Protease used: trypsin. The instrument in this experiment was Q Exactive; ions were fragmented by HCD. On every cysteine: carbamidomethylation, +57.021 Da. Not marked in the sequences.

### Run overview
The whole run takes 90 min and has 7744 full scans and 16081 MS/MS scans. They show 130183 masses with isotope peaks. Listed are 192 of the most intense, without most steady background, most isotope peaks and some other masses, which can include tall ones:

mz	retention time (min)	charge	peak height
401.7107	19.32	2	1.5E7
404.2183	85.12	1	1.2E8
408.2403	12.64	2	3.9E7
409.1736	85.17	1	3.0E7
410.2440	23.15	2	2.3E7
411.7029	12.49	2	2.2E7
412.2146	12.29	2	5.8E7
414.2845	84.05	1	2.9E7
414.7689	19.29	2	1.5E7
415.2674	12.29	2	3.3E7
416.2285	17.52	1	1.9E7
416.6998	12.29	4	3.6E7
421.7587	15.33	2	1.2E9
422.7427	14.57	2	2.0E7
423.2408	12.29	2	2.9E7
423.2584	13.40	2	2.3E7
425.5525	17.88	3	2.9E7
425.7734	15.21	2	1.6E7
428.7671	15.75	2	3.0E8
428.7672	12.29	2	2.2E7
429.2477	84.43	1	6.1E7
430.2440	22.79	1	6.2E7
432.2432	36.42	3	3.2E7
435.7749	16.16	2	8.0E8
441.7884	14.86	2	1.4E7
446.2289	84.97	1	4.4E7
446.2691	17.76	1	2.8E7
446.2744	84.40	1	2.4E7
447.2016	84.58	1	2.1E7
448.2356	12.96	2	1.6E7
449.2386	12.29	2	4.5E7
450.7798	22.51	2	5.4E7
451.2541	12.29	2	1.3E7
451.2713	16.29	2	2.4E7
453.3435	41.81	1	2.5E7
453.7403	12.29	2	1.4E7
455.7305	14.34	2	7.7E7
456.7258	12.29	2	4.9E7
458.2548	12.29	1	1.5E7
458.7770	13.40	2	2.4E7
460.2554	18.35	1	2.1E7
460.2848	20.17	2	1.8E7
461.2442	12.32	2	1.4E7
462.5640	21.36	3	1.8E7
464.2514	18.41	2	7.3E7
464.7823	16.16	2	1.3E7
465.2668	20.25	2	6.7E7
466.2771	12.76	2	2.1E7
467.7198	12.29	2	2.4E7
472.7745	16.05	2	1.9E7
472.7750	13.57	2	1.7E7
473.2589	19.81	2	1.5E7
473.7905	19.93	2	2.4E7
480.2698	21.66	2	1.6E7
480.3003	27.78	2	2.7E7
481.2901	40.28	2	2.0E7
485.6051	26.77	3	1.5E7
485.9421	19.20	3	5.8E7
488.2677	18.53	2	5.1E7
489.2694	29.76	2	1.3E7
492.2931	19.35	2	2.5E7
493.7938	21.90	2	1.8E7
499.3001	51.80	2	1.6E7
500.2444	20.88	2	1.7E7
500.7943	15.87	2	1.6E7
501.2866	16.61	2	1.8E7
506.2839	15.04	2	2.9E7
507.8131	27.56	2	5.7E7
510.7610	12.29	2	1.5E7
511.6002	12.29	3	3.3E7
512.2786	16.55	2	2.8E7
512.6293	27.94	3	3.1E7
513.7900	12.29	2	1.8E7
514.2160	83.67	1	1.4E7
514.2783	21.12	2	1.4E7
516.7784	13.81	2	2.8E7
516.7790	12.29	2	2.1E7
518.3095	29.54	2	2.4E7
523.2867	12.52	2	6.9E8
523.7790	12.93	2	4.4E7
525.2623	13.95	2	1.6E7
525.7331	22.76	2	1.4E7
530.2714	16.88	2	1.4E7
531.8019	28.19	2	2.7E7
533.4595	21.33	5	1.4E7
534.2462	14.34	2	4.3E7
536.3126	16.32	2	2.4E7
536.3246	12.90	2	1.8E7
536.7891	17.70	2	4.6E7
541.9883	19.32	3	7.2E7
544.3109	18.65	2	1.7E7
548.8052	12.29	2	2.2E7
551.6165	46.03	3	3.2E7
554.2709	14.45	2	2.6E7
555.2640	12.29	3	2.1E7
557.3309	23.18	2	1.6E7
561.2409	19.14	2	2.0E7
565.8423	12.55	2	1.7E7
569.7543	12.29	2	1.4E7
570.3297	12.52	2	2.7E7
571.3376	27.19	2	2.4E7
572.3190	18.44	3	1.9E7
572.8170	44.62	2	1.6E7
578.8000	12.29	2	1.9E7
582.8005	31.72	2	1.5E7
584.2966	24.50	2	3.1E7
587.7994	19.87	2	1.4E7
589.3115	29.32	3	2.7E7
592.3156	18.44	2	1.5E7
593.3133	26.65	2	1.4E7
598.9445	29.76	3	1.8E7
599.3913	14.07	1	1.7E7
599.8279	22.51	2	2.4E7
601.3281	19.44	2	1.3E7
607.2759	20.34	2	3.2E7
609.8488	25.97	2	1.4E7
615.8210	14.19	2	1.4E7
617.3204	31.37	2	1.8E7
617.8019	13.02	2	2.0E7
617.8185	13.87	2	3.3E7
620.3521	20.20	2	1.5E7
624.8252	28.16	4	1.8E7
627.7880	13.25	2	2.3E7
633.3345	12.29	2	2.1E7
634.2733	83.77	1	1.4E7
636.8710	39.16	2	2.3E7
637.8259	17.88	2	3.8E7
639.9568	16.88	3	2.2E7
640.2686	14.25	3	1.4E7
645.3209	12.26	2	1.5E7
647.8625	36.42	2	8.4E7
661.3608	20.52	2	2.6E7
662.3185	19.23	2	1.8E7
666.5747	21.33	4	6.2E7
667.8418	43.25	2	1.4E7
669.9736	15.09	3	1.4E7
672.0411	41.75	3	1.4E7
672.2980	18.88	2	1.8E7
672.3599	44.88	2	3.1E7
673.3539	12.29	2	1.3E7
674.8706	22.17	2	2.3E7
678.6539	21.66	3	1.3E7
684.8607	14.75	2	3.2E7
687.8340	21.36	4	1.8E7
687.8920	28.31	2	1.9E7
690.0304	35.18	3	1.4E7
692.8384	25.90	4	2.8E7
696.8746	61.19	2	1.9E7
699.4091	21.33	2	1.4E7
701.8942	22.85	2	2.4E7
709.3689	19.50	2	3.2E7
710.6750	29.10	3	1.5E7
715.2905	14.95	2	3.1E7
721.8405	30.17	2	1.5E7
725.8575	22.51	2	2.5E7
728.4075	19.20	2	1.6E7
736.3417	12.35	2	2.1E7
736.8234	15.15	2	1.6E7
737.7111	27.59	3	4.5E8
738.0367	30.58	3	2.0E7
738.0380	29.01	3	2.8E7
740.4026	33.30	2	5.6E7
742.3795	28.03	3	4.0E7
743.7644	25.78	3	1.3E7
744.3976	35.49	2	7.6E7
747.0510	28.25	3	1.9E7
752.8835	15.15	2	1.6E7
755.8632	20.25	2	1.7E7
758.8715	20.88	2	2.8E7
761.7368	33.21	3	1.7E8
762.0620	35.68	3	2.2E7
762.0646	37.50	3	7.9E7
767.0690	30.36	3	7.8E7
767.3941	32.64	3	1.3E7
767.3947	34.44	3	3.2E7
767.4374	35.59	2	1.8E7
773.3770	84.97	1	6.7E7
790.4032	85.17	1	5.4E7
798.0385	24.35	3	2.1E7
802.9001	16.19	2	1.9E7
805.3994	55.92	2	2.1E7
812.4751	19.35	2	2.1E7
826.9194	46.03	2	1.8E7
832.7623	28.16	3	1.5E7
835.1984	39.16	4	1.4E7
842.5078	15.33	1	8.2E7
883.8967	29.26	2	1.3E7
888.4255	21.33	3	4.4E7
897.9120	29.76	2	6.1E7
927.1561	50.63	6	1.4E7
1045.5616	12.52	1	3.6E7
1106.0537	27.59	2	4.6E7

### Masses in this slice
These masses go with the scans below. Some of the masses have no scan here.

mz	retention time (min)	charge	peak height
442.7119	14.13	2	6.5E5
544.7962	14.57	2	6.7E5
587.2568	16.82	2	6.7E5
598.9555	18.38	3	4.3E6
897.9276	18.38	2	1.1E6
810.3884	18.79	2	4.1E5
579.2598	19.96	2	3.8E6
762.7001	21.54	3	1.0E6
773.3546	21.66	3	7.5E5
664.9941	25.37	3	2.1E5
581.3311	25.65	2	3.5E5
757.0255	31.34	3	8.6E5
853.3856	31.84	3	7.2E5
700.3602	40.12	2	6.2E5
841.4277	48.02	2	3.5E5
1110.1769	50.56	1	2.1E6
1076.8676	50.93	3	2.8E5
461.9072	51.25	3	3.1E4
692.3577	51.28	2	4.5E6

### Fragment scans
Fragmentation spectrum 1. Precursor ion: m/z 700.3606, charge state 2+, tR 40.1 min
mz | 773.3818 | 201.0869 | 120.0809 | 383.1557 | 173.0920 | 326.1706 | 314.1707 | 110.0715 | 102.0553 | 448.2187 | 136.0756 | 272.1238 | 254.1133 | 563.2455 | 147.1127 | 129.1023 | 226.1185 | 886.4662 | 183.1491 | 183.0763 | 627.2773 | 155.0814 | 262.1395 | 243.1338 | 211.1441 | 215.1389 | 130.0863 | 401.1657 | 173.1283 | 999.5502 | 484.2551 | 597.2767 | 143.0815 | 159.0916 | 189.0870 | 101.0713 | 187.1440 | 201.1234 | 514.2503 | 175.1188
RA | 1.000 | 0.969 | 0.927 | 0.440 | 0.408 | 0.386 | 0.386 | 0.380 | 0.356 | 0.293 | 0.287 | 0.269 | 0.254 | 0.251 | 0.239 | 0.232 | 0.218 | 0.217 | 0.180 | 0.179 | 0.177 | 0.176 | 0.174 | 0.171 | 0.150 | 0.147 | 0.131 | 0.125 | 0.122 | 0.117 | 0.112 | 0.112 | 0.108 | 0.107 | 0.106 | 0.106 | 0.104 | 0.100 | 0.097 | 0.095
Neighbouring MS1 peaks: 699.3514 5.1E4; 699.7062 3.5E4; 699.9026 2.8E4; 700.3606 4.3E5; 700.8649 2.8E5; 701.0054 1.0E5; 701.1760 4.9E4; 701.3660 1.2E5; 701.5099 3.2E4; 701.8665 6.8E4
Annotation: 147.11 y1, 262.14 y2, 448.22 y3, 563.25 y4, 773.38 y6, 886.47 y7, 999.55 y8, 201.09 b2, 272.12 b3, 401.17 b4, 514.25 b5, 129.10 y1-H2O, 130.09 y1-NH3, 183.08 b2-H2O, 254.11 b3-H2O, 383.16 b4-H2O, 102.06 a1, 173.09 a2, 143.08 int AA, 183.15 int LP-CO, 211.14 int LP, 215.14 int EL-CO, 243.13 int EL, 314.17 int AEL, 326.17 int PID, 627.28 int PIDWD, 159.09 W immonium
Match: EAAELLPIDWDK, near certain

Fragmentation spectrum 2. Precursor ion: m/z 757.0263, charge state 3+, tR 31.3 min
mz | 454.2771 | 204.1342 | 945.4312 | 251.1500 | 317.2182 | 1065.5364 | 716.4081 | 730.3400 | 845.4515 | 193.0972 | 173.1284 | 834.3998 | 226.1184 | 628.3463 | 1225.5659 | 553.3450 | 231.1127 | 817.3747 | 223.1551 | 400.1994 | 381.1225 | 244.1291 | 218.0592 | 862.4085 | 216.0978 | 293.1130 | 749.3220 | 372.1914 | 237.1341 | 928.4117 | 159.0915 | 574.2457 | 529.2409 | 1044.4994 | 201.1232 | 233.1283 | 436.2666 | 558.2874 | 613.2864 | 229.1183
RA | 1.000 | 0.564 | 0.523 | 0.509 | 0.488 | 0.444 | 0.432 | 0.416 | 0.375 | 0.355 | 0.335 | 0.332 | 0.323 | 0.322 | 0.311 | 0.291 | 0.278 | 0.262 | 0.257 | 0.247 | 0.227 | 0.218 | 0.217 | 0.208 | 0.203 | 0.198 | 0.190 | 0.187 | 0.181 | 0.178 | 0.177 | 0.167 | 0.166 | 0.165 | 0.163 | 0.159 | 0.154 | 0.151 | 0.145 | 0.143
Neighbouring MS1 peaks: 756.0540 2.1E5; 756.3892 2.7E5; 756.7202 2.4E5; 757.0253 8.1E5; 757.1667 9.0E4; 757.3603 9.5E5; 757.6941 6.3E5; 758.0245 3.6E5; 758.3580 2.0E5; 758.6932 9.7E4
Annotation: 204.13 y2, 317.22 y3, 454.28 y4, 553.35 y5, 716.41 y6, 845.45 y7, 1065.54 y9, 1225.57 y10, 613.29 y10²⁺, 372.19 b3, 730.34 b6, 817.37 b7, 945.43 b8, 1044.50 b9, 436.27 y4-H2O, 928.41 b8-NH3, 231.11 a2, 201.12 int LD-CO, 216.10 int SQ, 218.06 int CG, 223.16 int HL-CO, 229.12 int LD, 237.13 int VH, 244.13 int DK, 251.15 int HL, 293.11 int YE, 381.12 int CGY, 400.20 int YVH, 529.24 int EYVH
Match: (-17.03)-QFLDKDSQVCGYEYVHLGK, near certain

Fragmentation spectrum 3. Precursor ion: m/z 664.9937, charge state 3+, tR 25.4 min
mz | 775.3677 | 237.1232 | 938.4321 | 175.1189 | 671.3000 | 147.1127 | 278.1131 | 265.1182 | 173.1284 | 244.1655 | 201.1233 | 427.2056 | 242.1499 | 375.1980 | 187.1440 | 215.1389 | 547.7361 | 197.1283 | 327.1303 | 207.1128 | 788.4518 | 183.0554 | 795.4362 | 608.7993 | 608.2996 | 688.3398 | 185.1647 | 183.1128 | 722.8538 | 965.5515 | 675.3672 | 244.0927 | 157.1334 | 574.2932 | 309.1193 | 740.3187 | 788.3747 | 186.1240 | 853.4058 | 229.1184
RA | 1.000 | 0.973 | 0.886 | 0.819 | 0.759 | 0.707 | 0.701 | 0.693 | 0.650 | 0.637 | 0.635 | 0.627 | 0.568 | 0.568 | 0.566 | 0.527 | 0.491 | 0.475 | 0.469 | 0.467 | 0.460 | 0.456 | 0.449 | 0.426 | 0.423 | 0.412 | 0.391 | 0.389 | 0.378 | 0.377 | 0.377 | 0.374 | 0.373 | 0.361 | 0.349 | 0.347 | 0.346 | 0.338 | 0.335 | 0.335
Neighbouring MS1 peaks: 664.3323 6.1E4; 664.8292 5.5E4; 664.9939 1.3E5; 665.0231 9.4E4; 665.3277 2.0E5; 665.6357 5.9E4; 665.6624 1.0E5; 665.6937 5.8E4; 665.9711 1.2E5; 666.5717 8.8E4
Annotation: -
Match: none found

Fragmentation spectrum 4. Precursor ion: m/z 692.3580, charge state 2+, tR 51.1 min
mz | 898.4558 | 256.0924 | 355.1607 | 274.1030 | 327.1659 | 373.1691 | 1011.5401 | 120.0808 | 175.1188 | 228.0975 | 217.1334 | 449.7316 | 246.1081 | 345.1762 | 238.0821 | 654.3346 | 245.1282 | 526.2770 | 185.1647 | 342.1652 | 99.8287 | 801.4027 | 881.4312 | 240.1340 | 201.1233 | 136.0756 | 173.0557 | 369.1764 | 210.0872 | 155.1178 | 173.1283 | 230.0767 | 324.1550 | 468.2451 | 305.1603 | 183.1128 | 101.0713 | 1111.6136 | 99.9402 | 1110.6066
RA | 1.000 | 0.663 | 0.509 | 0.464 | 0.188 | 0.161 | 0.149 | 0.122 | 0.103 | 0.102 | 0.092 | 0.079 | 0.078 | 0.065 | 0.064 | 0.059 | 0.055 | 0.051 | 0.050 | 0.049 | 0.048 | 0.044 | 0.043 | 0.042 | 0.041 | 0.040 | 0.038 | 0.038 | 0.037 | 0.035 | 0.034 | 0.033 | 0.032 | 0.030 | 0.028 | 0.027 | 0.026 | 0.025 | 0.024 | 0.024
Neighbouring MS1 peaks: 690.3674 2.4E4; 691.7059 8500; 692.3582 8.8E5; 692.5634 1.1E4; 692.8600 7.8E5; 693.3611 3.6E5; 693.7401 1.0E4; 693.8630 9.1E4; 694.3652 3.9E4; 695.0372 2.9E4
Annotation: 175.12 y1, 526.28 y4, 654.33 y5, 801.40 y6, 898.46 y7, 449.73 y7²⁺, 1011.54 y8, 1110.61 y9, 173.06 b2, 274.10 b3, 373.17 b4, 305.16 y2-NH3, 881.43 y7-NH3, 256.09 b3-H2O, 355.16 b4-H2O, 468.25 b5-H2O, 246.11 a3, 345.18 a4, 173.13 int TV-CO, 183.11 int TV-H2O, 201.12 int TV, 217.13 int PF-CO, 245.13 int PF, 101.07 Q immonium, 120.08 F immonium, 1111.61 y9 M+1
Match: DGTVIPFQGFFR, near certain

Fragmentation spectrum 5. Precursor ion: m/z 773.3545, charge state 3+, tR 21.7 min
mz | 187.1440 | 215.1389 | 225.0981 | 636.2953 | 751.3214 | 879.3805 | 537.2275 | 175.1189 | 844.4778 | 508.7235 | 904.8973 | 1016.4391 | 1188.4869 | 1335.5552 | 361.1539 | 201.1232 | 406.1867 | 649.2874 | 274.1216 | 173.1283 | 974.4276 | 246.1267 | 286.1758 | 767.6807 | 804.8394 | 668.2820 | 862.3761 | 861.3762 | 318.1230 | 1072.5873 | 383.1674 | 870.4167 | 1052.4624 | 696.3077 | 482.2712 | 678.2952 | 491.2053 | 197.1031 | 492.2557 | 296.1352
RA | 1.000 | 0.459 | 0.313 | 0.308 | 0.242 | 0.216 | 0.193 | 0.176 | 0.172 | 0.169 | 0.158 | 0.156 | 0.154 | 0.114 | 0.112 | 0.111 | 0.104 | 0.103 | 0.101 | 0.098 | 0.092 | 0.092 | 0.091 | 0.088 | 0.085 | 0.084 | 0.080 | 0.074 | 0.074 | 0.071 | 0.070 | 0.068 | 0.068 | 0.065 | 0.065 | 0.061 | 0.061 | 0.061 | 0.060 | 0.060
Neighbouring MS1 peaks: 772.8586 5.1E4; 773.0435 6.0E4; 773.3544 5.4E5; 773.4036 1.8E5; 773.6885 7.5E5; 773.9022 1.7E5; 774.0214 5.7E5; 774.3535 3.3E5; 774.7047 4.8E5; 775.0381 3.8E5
Annotation: 175.12 y1, 406.19 y3, 537.23 y4, 636.30 y5, 751.32 y6, 879.38 y7, 1016.44 y8, 508.72 y8²⁺, 1188.49 y10, 1335.56 y11, 668.28 y11²⁺, 804.84 y13²⁺, 861.38 y14²⁺, 904.90 y15²⁺, 678.30 y17³⁺, 1052.46 y18²⁺, 215.14 b2, 286.18 b3, 870.42 b8, 492.26 b9²⁺, 318.12 y2-NH3, 187.14 a2, 767.68 prec-NH3³⁺, 173.13 int SL-CO, 197.10 int SH-CO, 201.12 int SL, 225.10 int SH, 246.13 int LC-CO, 274.12 int LC, 296.14 int ASH, 361.15 int SLC, 383.17 int ASHS
Match: TLASHSLCIFGDHQDVMACR, near certain

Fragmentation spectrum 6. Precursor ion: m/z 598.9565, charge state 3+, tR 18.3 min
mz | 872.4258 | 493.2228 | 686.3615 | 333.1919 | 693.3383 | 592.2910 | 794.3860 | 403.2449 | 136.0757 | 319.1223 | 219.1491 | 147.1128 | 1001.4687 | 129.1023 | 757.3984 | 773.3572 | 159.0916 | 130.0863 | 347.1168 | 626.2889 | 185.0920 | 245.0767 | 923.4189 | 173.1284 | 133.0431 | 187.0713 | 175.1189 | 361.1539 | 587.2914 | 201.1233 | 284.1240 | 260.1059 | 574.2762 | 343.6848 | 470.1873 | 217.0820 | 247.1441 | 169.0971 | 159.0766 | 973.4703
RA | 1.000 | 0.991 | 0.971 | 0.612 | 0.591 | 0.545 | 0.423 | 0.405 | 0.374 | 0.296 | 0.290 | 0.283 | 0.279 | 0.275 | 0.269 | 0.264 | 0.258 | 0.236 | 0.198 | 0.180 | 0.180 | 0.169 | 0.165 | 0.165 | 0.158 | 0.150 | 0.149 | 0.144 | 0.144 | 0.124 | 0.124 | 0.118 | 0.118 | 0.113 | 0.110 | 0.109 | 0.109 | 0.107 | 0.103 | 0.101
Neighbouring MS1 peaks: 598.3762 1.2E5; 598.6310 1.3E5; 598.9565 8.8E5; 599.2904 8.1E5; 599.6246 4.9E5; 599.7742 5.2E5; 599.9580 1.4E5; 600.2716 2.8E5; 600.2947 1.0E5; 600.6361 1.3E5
Annotation: 147.11 y1, 333.19 y2, 493.22 y3, 592.29 y4, 693.34 y5, 794.39 y6, 247.14 b2, 403.24 b3, 686.36 b6, 343.68 b6²⁺, 757.40 b7, 872.43 b8, 1001.47 b9, 129.10 y1-H2O, 130.09 y1-NH3, 574.28 y4-H2O, 219.15 a2, 973.47 a9, 159.08 int AD-CO, 169.10 int PA, 173.13 int TV-CO, 187.07 int AD, 201.12 int TV, 217.08 int DE-CO, 245.08 int DE, 260.11 int VC, 284.12 int PAD, 319.12 int CW-CO, 347.12 int CW, 361.15 int TVC, 470.19 int PADAD, 133.04 C(cam) immonium, 159.09 W immonium
Match: VFRPADADETTVCWK, near certain

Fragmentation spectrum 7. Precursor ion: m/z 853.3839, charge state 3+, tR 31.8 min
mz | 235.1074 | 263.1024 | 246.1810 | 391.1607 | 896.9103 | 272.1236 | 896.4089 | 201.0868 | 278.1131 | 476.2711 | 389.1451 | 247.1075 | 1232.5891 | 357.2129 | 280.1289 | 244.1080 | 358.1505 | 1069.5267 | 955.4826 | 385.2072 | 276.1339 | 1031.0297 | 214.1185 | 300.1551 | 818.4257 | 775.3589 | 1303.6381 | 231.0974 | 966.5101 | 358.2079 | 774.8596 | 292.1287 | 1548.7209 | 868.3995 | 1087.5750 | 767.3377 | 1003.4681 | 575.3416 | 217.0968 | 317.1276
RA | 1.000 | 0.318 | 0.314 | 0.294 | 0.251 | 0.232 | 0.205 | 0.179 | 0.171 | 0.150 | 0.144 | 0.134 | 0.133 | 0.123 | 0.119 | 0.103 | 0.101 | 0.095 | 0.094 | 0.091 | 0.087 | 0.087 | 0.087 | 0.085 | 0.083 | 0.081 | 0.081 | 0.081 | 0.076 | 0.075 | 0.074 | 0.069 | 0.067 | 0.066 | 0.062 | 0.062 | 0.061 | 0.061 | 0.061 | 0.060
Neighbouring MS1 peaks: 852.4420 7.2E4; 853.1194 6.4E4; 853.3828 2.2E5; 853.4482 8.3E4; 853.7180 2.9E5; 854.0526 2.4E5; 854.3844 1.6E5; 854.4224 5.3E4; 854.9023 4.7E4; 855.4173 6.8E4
Annotation: 246.18 y2, 476.27 y4, 575.34 y5, 818.43 y7, 955.48 y8, 1069.53 y9, 1232.59 y10, 1303.64 y11, 1548.72 y13, 774.86 y13²⁺, 896.41 y15²⁺, 263.10 b2, 391.16 b3, 767.34 b6, 357.21 y3-H2O, 235.11 a2, 214.12 int NV, 231.10 int TE, 244.11 int GW, 276.13 int FQ, 278.11 int YN, 292.13 int QY, 317.13 int NMA, 358.15 int GWN, 775.36 y13²⁺ M+1, 896.91 y15²⁺ M+1
Match: DFQYNVGWNMAYNHNEVTEVK, near certain

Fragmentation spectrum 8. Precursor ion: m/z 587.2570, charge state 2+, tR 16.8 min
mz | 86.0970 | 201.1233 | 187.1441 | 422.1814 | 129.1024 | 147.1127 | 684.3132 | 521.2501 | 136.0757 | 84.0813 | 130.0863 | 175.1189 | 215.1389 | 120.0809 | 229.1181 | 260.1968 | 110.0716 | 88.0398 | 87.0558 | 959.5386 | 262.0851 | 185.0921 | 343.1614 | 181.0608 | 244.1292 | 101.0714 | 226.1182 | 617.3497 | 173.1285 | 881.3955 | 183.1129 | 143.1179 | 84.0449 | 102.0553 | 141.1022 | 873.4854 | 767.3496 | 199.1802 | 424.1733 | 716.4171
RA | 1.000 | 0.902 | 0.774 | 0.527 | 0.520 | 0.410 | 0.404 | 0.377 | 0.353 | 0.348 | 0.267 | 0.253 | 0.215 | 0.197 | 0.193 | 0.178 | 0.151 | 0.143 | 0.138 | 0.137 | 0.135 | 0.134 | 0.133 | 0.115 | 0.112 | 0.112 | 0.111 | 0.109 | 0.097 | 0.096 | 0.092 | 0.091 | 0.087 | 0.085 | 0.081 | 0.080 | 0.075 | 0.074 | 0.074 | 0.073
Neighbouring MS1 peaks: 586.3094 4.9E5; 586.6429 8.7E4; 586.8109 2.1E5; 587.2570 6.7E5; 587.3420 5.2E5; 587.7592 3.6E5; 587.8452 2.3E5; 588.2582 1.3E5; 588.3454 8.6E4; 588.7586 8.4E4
Annotation: 175.12 y1, 422.18 y3, 521.25 y4, 684.31 y5, 229.12 b2, 343.16 b3, 767.35 y6-CH4SO, 881.40 y7-CH4SO, 88.04 a1, 201.12 a2, 262.09 int NM(+15.99), 86.10 L/I immonium, 87.06 N immonium, 136.08 Y immonium
Match: DLNM(+15.99)YVSCR, near certain

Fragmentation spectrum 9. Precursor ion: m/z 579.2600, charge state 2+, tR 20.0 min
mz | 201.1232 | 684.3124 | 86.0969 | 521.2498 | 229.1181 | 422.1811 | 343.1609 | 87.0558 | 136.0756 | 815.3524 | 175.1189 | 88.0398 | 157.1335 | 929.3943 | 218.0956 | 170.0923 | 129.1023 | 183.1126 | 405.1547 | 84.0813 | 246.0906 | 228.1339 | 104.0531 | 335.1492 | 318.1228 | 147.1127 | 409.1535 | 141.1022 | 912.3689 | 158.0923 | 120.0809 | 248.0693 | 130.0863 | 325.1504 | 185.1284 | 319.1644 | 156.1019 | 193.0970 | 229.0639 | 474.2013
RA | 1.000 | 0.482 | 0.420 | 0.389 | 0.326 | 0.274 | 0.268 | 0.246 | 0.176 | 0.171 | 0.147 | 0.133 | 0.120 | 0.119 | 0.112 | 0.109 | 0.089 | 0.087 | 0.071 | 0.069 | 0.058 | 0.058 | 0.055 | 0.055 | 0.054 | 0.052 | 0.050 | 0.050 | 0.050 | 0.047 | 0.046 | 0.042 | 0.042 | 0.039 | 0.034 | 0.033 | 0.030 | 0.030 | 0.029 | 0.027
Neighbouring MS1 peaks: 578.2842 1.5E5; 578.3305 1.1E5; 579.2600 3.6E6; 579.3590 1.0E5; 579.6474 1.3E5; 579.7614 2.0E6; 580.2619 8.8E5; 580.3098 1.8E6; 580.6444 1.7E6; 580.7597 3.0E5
Compared with scan 8, the neutral mass is about 15.99 Da lighter. The peaks in common include that scan's b2, b3, y1, y3, y4 and y5.
Annotation: 175.12 y1, 335.15 y2, 422.18 y3, 521.25 y4, 684.31 y5, 815.35 y6, 929.39 y7, 229.12 b2, 343.16 b3, 474.20 b4, 158.09 y1-NH3, 318.12 y2-NH3, 405.15 y3-NH3, 912.37 y7-NH3, 325.15 b3-H2O, 88.04 a1, 201.12 a2, 218.10 int NM-CO, 228.13 int LN, 246.09 int NM, 248.07 int SC, 409.15 int NMY, 86.10 L/I immonium, 87.06 N immonium, 104.05 M immonium, 136.08 Y immonium
Match: DLNMYVSCR, near certain

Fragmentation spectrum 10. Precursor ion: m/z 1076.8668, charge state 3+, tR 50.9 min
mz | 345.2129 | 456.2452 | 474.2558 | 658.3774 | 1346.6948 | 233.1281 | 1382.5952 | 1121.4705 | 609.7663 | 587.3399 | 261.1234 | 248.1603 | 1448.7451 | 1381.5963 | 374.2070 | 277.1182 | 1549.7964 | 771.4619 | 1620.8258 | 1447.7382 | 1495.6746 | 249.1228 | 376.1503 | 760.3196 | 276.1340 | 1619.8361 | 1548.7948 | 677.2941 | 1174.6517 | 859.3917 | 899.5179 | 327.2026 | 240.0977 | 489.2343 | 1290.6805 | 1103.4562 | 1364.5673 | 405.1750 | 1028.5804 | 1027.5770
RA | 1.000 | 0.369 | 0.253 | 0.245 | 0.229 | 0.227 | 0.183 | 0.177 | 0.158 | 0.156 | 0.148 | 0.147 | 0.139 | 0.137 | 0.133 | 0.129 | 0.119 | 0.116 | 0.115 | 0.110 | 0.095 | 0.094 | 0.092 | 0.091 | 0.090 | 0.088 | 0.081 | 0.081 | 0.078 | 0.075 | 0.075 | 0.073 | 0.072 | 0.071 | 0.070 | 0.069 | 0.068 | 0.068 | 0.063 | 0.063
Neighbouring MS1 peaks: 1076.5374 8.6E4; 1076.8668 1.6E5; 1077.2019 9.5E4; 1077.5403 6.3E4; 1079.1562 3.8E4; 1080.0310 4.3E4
Annotation: 248.16 y2, 345.21 y3, 474.26 y4, 587.34 y5, 658.38 y6, 771.46 y7, 899.52 y8, 1027.58 y9, 1174.65 y10, 1346.69 y12, 1447.74 y13, 1548.79 y14, 1619.84 y15, 277.12 b2, 405.18 b3, 677.29 b7, 1121.47 b11, 1381.60 b13, 327.20 y3-H2O, 456.25 y4-H2O, 760.32 b8-H2O, 859.39 b9-H2O, 1103.46 b11-H2O, 1364.57 b13-NH3, 249.12 a2, 233.13 int PY-CO, 261.12 int PY, 276.13 int FQ, 374.21 int PYL, 376.15 int DPY, 489.23 int DPYL, 1028.58 y9 M+1, 1382.60 b13 M+1, 1448.75 y13 M+1, 1549.80 y14 M+1, 1620.83 y15 M+1
Match: FEQGGTGTVEDPYLIATTGDFQQLALEPTK selected as M+2, near certain

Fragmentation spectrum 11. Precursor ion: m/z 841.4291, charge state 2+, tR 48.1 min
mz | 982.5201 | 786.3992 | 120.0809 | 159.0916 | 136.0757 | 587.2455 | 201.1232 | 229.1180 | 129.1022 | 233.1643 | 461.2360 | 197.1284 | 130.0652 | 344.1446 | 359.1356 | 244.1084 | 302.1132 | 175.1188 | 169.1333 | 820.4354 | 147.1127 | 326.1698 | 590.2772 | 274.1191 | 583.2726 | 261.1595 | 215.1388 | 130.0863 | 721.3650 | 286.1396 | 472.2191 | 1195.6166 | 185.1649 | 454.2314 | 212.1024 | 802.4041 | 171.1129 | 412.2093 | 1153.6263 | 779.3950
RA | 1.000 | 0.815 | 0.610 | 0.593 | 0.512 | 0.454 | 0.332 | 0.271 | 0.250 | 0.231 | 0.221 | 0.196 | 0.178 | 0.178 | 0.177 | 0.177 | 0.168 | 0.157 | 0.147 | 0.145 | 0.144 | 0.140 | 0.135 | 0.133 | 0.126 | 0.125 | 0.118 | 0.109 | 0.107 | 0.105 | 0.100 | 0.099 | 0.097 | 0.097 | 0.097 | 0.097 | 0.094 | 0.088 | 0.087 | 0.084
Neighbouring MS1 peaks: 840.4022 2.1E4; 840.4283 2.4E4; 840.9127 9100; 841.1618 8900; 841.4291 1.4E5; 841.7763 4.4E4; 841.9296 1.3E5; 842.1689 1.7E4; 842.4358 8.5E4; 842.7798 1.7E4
Annotation: 147.11 y1, 461.24 y5, 590.28 y6, 786.40 y8, 982.52 y10, 229.12 b2, 344.14 b3, 587.25 b5, 129.10 y1-H2O, 130.09 y1-NH3, 201.12 a2, 169.13 int PV-CO, 171.11 int GI, 197.13 int PV, 244.11 int WG, 274.12 int DW-CO, 286.14 int VEG, 302.11 int DW, 326.17 int PVE, 359.14 int DWG, 454.23 int PVEGA, 472.22 int LDWG, 583.27 int PVEGAE, 159.09 W immonium
Match: DLDWGIPVPVEGAEGK, near certain

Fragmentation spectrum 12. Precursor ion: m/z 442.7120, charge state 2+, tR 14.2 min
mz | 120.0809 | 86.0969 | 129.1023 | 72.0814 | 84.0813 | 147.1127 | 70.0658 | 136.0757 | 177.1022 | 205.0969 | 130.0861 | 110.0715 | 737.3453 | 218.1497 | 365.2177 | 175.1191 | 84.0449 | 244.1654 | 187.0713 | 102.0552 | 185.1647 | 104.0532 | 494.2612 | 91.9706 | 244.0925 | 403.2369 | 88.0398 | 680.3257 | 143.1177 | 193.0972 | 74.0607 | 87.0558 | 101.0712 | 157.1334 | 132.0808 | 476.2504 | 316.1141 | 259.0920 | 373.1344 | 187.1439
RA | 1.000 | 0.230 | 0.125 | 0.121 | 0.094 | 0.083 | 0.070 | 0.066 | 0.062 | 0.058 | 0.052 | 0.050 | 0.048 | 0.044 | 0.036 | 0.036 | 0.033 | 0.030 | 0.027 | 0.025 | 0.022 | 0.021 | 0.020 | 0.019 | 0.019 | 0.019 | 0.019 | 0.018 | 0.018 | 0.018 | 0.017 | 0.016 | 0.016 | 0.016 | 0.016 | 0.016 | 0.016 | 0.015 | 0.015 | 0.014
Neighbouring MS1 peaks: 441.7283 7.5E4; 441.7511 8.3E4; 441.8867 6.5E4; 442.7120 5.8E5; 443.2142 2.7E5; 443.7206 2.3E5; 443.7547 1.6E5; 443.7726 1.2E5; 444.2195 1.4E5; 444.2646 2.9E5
Annotation: 147.11 y1, 218.15 y2, 365.22 y3, 494.26 y4, 680.33 y6, 737.35 y7, 205.10 b2, 129.10 y1-H2O, 130.09 y1-NH3, 476.25 y4-H2O, 177.10 a2, 187.07 int GE, 244.09 int GGE, 259.09 int EE, 316.11 int GEE, 373.13 int GGEE, 84.04 E-H2O immonium, 84.08 K-NH3 immonium, 102.06 E immonium, 120.08 F immonium
Match: FGGEEFAK, near certain

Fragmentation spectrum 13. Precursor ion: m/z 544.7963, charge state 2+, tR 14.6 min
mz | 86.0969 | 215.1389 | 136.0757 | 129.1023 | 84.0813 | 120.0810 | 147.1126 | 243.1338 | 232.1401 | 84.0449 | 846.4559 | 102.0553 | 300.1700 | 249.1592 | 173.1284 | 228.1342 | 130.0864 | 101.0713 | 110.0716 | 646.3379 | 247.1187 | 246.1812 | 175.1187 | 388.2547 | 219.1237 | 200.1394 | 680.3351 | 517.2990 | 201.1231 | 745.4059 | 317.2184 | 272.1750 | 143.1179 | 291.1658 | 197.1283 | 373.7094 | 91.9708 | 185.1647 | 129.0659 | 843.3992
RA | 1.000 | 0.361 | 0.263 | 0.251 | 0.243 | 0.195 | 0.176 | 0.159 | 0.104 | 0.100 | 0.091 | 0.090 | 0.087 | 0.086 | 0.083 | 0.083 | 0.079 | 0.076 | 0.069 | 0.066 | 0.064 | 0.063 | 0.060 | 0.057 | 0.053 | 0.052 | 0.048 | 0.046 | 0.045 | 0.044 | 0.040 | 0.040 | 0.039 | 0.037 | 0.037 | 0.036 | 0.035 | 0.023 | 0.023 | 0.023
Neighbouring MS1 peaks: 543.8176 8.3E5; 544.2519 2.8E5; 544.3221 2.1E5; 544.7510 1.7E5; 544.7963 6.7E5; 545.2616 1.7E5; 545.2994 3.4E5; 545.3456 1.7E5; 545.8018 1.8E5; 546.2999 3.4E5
Annotation: 147.11 y1, 317.22 y3, 388.25 y4, 517.30 y5, 646.34 y6, 745.41 y7, 846.46 y8, 243.13 b2, 129.10 y1-H2O, 130.09 y1-NH3, 215.14 a2, 101.07 int AG-CO, 129.07 int AG, 173.13 int TV-CO, 201.12 int TV, 84.04 E-H2O immonium, 84.08 K-NH3 immonium, 86.10 L/I immonium, 102.06 E immonium
Match: LETVEEAGIK, near certain

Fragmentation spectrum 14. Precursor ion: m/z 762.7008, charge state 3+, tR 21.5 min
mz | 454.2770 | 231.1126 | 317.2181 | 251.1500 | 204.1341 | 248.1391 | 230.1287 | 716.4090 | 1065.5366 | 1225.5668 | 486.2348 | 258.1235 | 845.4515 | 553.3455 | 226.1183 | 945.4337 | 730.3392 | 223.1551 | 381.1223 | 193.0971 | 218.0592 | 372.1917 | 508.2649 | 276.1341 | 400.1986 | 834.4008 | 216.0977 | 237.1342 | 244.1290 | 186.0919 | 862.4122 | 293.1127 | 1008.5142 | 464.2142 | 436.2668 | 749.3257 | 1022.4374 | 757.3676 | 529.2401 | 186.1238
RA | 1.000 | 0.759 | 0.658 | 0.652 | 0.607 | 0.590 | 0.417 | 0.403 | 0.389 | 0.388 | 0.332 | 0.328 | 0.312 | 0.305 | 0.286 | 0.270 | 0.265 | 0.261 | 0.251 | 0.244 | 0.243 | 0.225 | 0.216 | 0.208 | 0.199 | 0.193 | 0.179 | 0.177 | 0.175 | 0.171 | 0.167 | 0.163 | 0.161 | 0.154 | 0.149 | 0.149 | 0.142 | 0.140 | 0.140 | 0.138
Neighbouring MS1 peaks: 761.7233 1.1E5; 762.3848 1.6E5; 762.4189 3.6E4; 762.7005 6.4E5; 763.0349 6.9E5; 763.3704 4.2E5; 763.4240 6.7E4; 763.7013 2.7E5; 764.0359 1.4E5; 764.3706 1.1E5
Against scan 2, this peptide measures about 17.02 Da heavier. Recurring here: that scan's y2, y3, y4, y5, y6, y7, y9 and y10. Shifted by that mass: scan 2's b7 to 834.40.
Annotation: 204.13 y2, 317.22 y3, 454.28 y4, 553.35 y5, 716.41 y6, 845.45 y7, 1008.51 y8, 1065.54 y9, 1225.57 y10, 276.13 b2, 834.40 b7, 186.12 y2-H2O, 436.27 y4-H2O, 258.12 b2-H2O, 372.19 b3-NH3, 486.23 b4-H2O, 730.34 b6-NH3, 945.43 b8-NH3, 248.14 a2, 216.10 int SQ, 218.06 int CG, 223.16 int HL-CO, 237.13 int VH, 244.13 int DK, 251.15 int HL, 293.11 int YE, 381.12 int CGY, 400.20 int YVH, 529.24 int EYVH
Match: QFLDKDSQVCGYEYVHLGK, near certain

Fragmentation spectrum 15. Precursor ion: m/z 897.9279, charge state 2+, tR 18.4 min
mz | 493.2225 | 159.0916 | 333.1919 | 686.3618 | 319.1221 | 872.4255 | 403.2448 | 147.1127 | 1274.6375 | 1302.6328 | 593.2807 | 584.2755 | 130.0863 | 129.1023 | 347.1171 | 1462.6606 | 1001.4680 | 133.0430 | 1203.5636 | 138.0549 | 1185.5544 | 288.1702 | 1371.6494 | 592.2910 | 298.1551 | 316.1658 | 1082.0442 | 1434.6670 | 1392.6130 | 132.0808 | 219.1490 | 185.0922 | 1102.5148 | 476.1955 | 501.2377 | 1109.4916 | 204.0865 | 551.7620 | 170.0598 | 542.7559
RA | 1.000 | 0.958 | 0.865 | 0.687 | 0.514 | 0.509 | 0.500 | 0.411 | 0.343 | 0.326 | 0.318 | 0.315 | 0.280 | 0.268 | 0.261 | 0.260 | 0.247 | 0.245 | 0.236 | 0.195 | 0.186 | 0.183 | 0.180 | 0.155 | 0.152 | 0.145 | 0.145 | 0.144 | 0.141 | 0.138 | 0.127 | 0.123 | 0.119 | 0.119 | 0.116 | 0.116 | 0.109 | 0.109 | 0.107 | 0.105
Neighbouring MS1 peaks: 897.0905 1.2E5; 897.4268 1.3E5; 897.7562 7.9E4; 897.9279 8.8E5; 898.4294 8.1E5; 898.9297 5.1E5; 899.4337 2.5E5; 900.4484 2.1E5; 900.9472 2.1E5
Same neutral mass as scan 6, in a different charge state and at about the same time. Recurring here: that scan's b3, b6, b8, b9, y1, y2, y3 and y4.
Annotation: 147.11 y1, 333.19 y2, 493.22 y3, 592.29 y4, 1109.49 y9, 1392.61 y12, 403.24 b3, 686.36 b6, 872.43 b8, 1001.47 b9, 501.24 b9²⁺, 1102.51 b10, 551.76 b10²⁺, 1203.56 b11, 1302.63 b12, 1462.66 b13, 129.10 y1-H2O, 130.09 y1-NH3, 316.17 y2-NH3, 476.20 y3-NH3, 542.76 b10-H2O²⁺, 1185.55 b11-H2O, 593.28 b11-H2O²⁺, 219.15 a2, 1274.64 a12, 1434.67 a13, 319.12 int CW-CO, 347.12 int CW, 133.04 C(cam) immonium, 159.09 W immonium
Match: VFRPADADETTVCWK, near certain

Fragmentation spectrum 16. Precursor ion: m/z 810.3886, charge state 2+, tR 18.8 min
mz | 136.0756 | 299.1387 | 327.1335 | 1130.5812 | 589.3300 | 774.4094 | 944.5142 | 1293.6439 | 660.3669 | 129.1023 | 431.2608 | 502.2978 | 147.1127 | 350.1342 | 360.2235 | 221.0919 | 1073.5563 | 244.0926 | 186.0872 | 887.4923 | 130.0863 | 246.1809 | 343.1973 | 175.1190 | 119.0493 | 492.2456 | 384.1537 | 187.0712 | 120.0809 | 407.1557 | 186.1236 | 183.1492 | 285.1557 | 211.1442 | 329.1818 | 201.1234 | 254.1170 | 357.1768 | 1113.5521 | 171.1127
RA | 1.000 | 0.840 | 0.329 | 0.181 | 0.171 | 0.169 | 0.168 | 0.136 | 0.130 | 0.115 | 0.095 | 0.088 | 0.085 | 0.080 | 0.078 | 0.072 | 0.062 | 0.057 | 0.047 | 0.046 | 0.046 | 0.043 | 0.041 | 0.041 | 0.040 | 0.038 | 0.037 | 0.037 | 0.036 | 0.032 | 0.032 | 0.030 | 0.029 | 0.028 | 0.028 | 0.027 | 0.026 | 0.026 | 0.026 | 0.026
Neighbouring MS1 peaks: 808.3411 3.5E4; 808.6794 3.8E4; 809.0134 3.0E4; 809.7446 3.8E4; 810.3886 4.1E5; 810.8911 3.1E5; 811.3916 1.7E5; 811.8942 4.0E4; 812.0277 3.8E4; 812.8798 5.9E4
Annotation: 147.11 y1, 246.18 y2, 360.22 y3, 431.26 y4, 502.30 y5, 774.41 y8, 887.49 y9, 944.51 y10, 1130.58 y12, 1293.64 y13, 327.13 b2, 129.10 y1-H2O, 130.09 y1-NH3, 343.20 y3-NH3, 1113.55 y12-NH3, 299.14 a2, 171.11 int GL, 186.09 int AN, 187.07 int AD, 201.12 int LS, 244.09 int ADG, 285.16 int ANV, 329.18 int GLSA, 350.13 int YAD, 357.18 int ADGL, 407.16 int YADG, 136.08 Y immonium
Match: YYYADGLSANAANVK, near certain

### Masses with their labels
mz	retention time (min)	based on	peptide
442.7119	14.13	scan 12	FGGEEFAK
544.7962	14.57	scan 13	LETVEEAGIK
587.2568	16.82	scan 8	DLNM(+15.99)YVSCR
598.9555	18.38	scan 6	VFRPADADETTVCWK
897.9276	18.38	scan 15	VFRPADADETTVCWK
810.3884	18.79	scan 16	YYYADGLSANAANVK
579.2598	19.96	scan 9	DLNMYVSCR
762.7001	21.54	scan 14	QFLDKDSQVCGYEYVHLGK
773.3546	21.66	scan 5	TLASHSLCIFGDHQDVMACR
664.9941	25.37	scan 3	not assigned
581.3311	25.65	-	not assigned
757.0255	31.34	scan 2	(-17.03)-QFLDKDSQVCGYEYVHLGK
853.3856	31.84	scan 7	DFQYNVGWNMAYNHNEVTEVK
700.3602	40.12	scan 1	EAAELLPIDWDK
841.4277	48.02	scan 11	DLDWGIPVPVEGAEGK
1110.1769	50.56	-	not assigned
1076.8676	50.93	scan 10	FEQGGTGTVEDPYLIATTGDFQQLALEPTK selected as M+2
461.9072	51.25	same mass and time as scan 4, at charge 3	DGTVIPFQGFFR
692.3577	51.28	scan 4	DGTVIPFQGFFR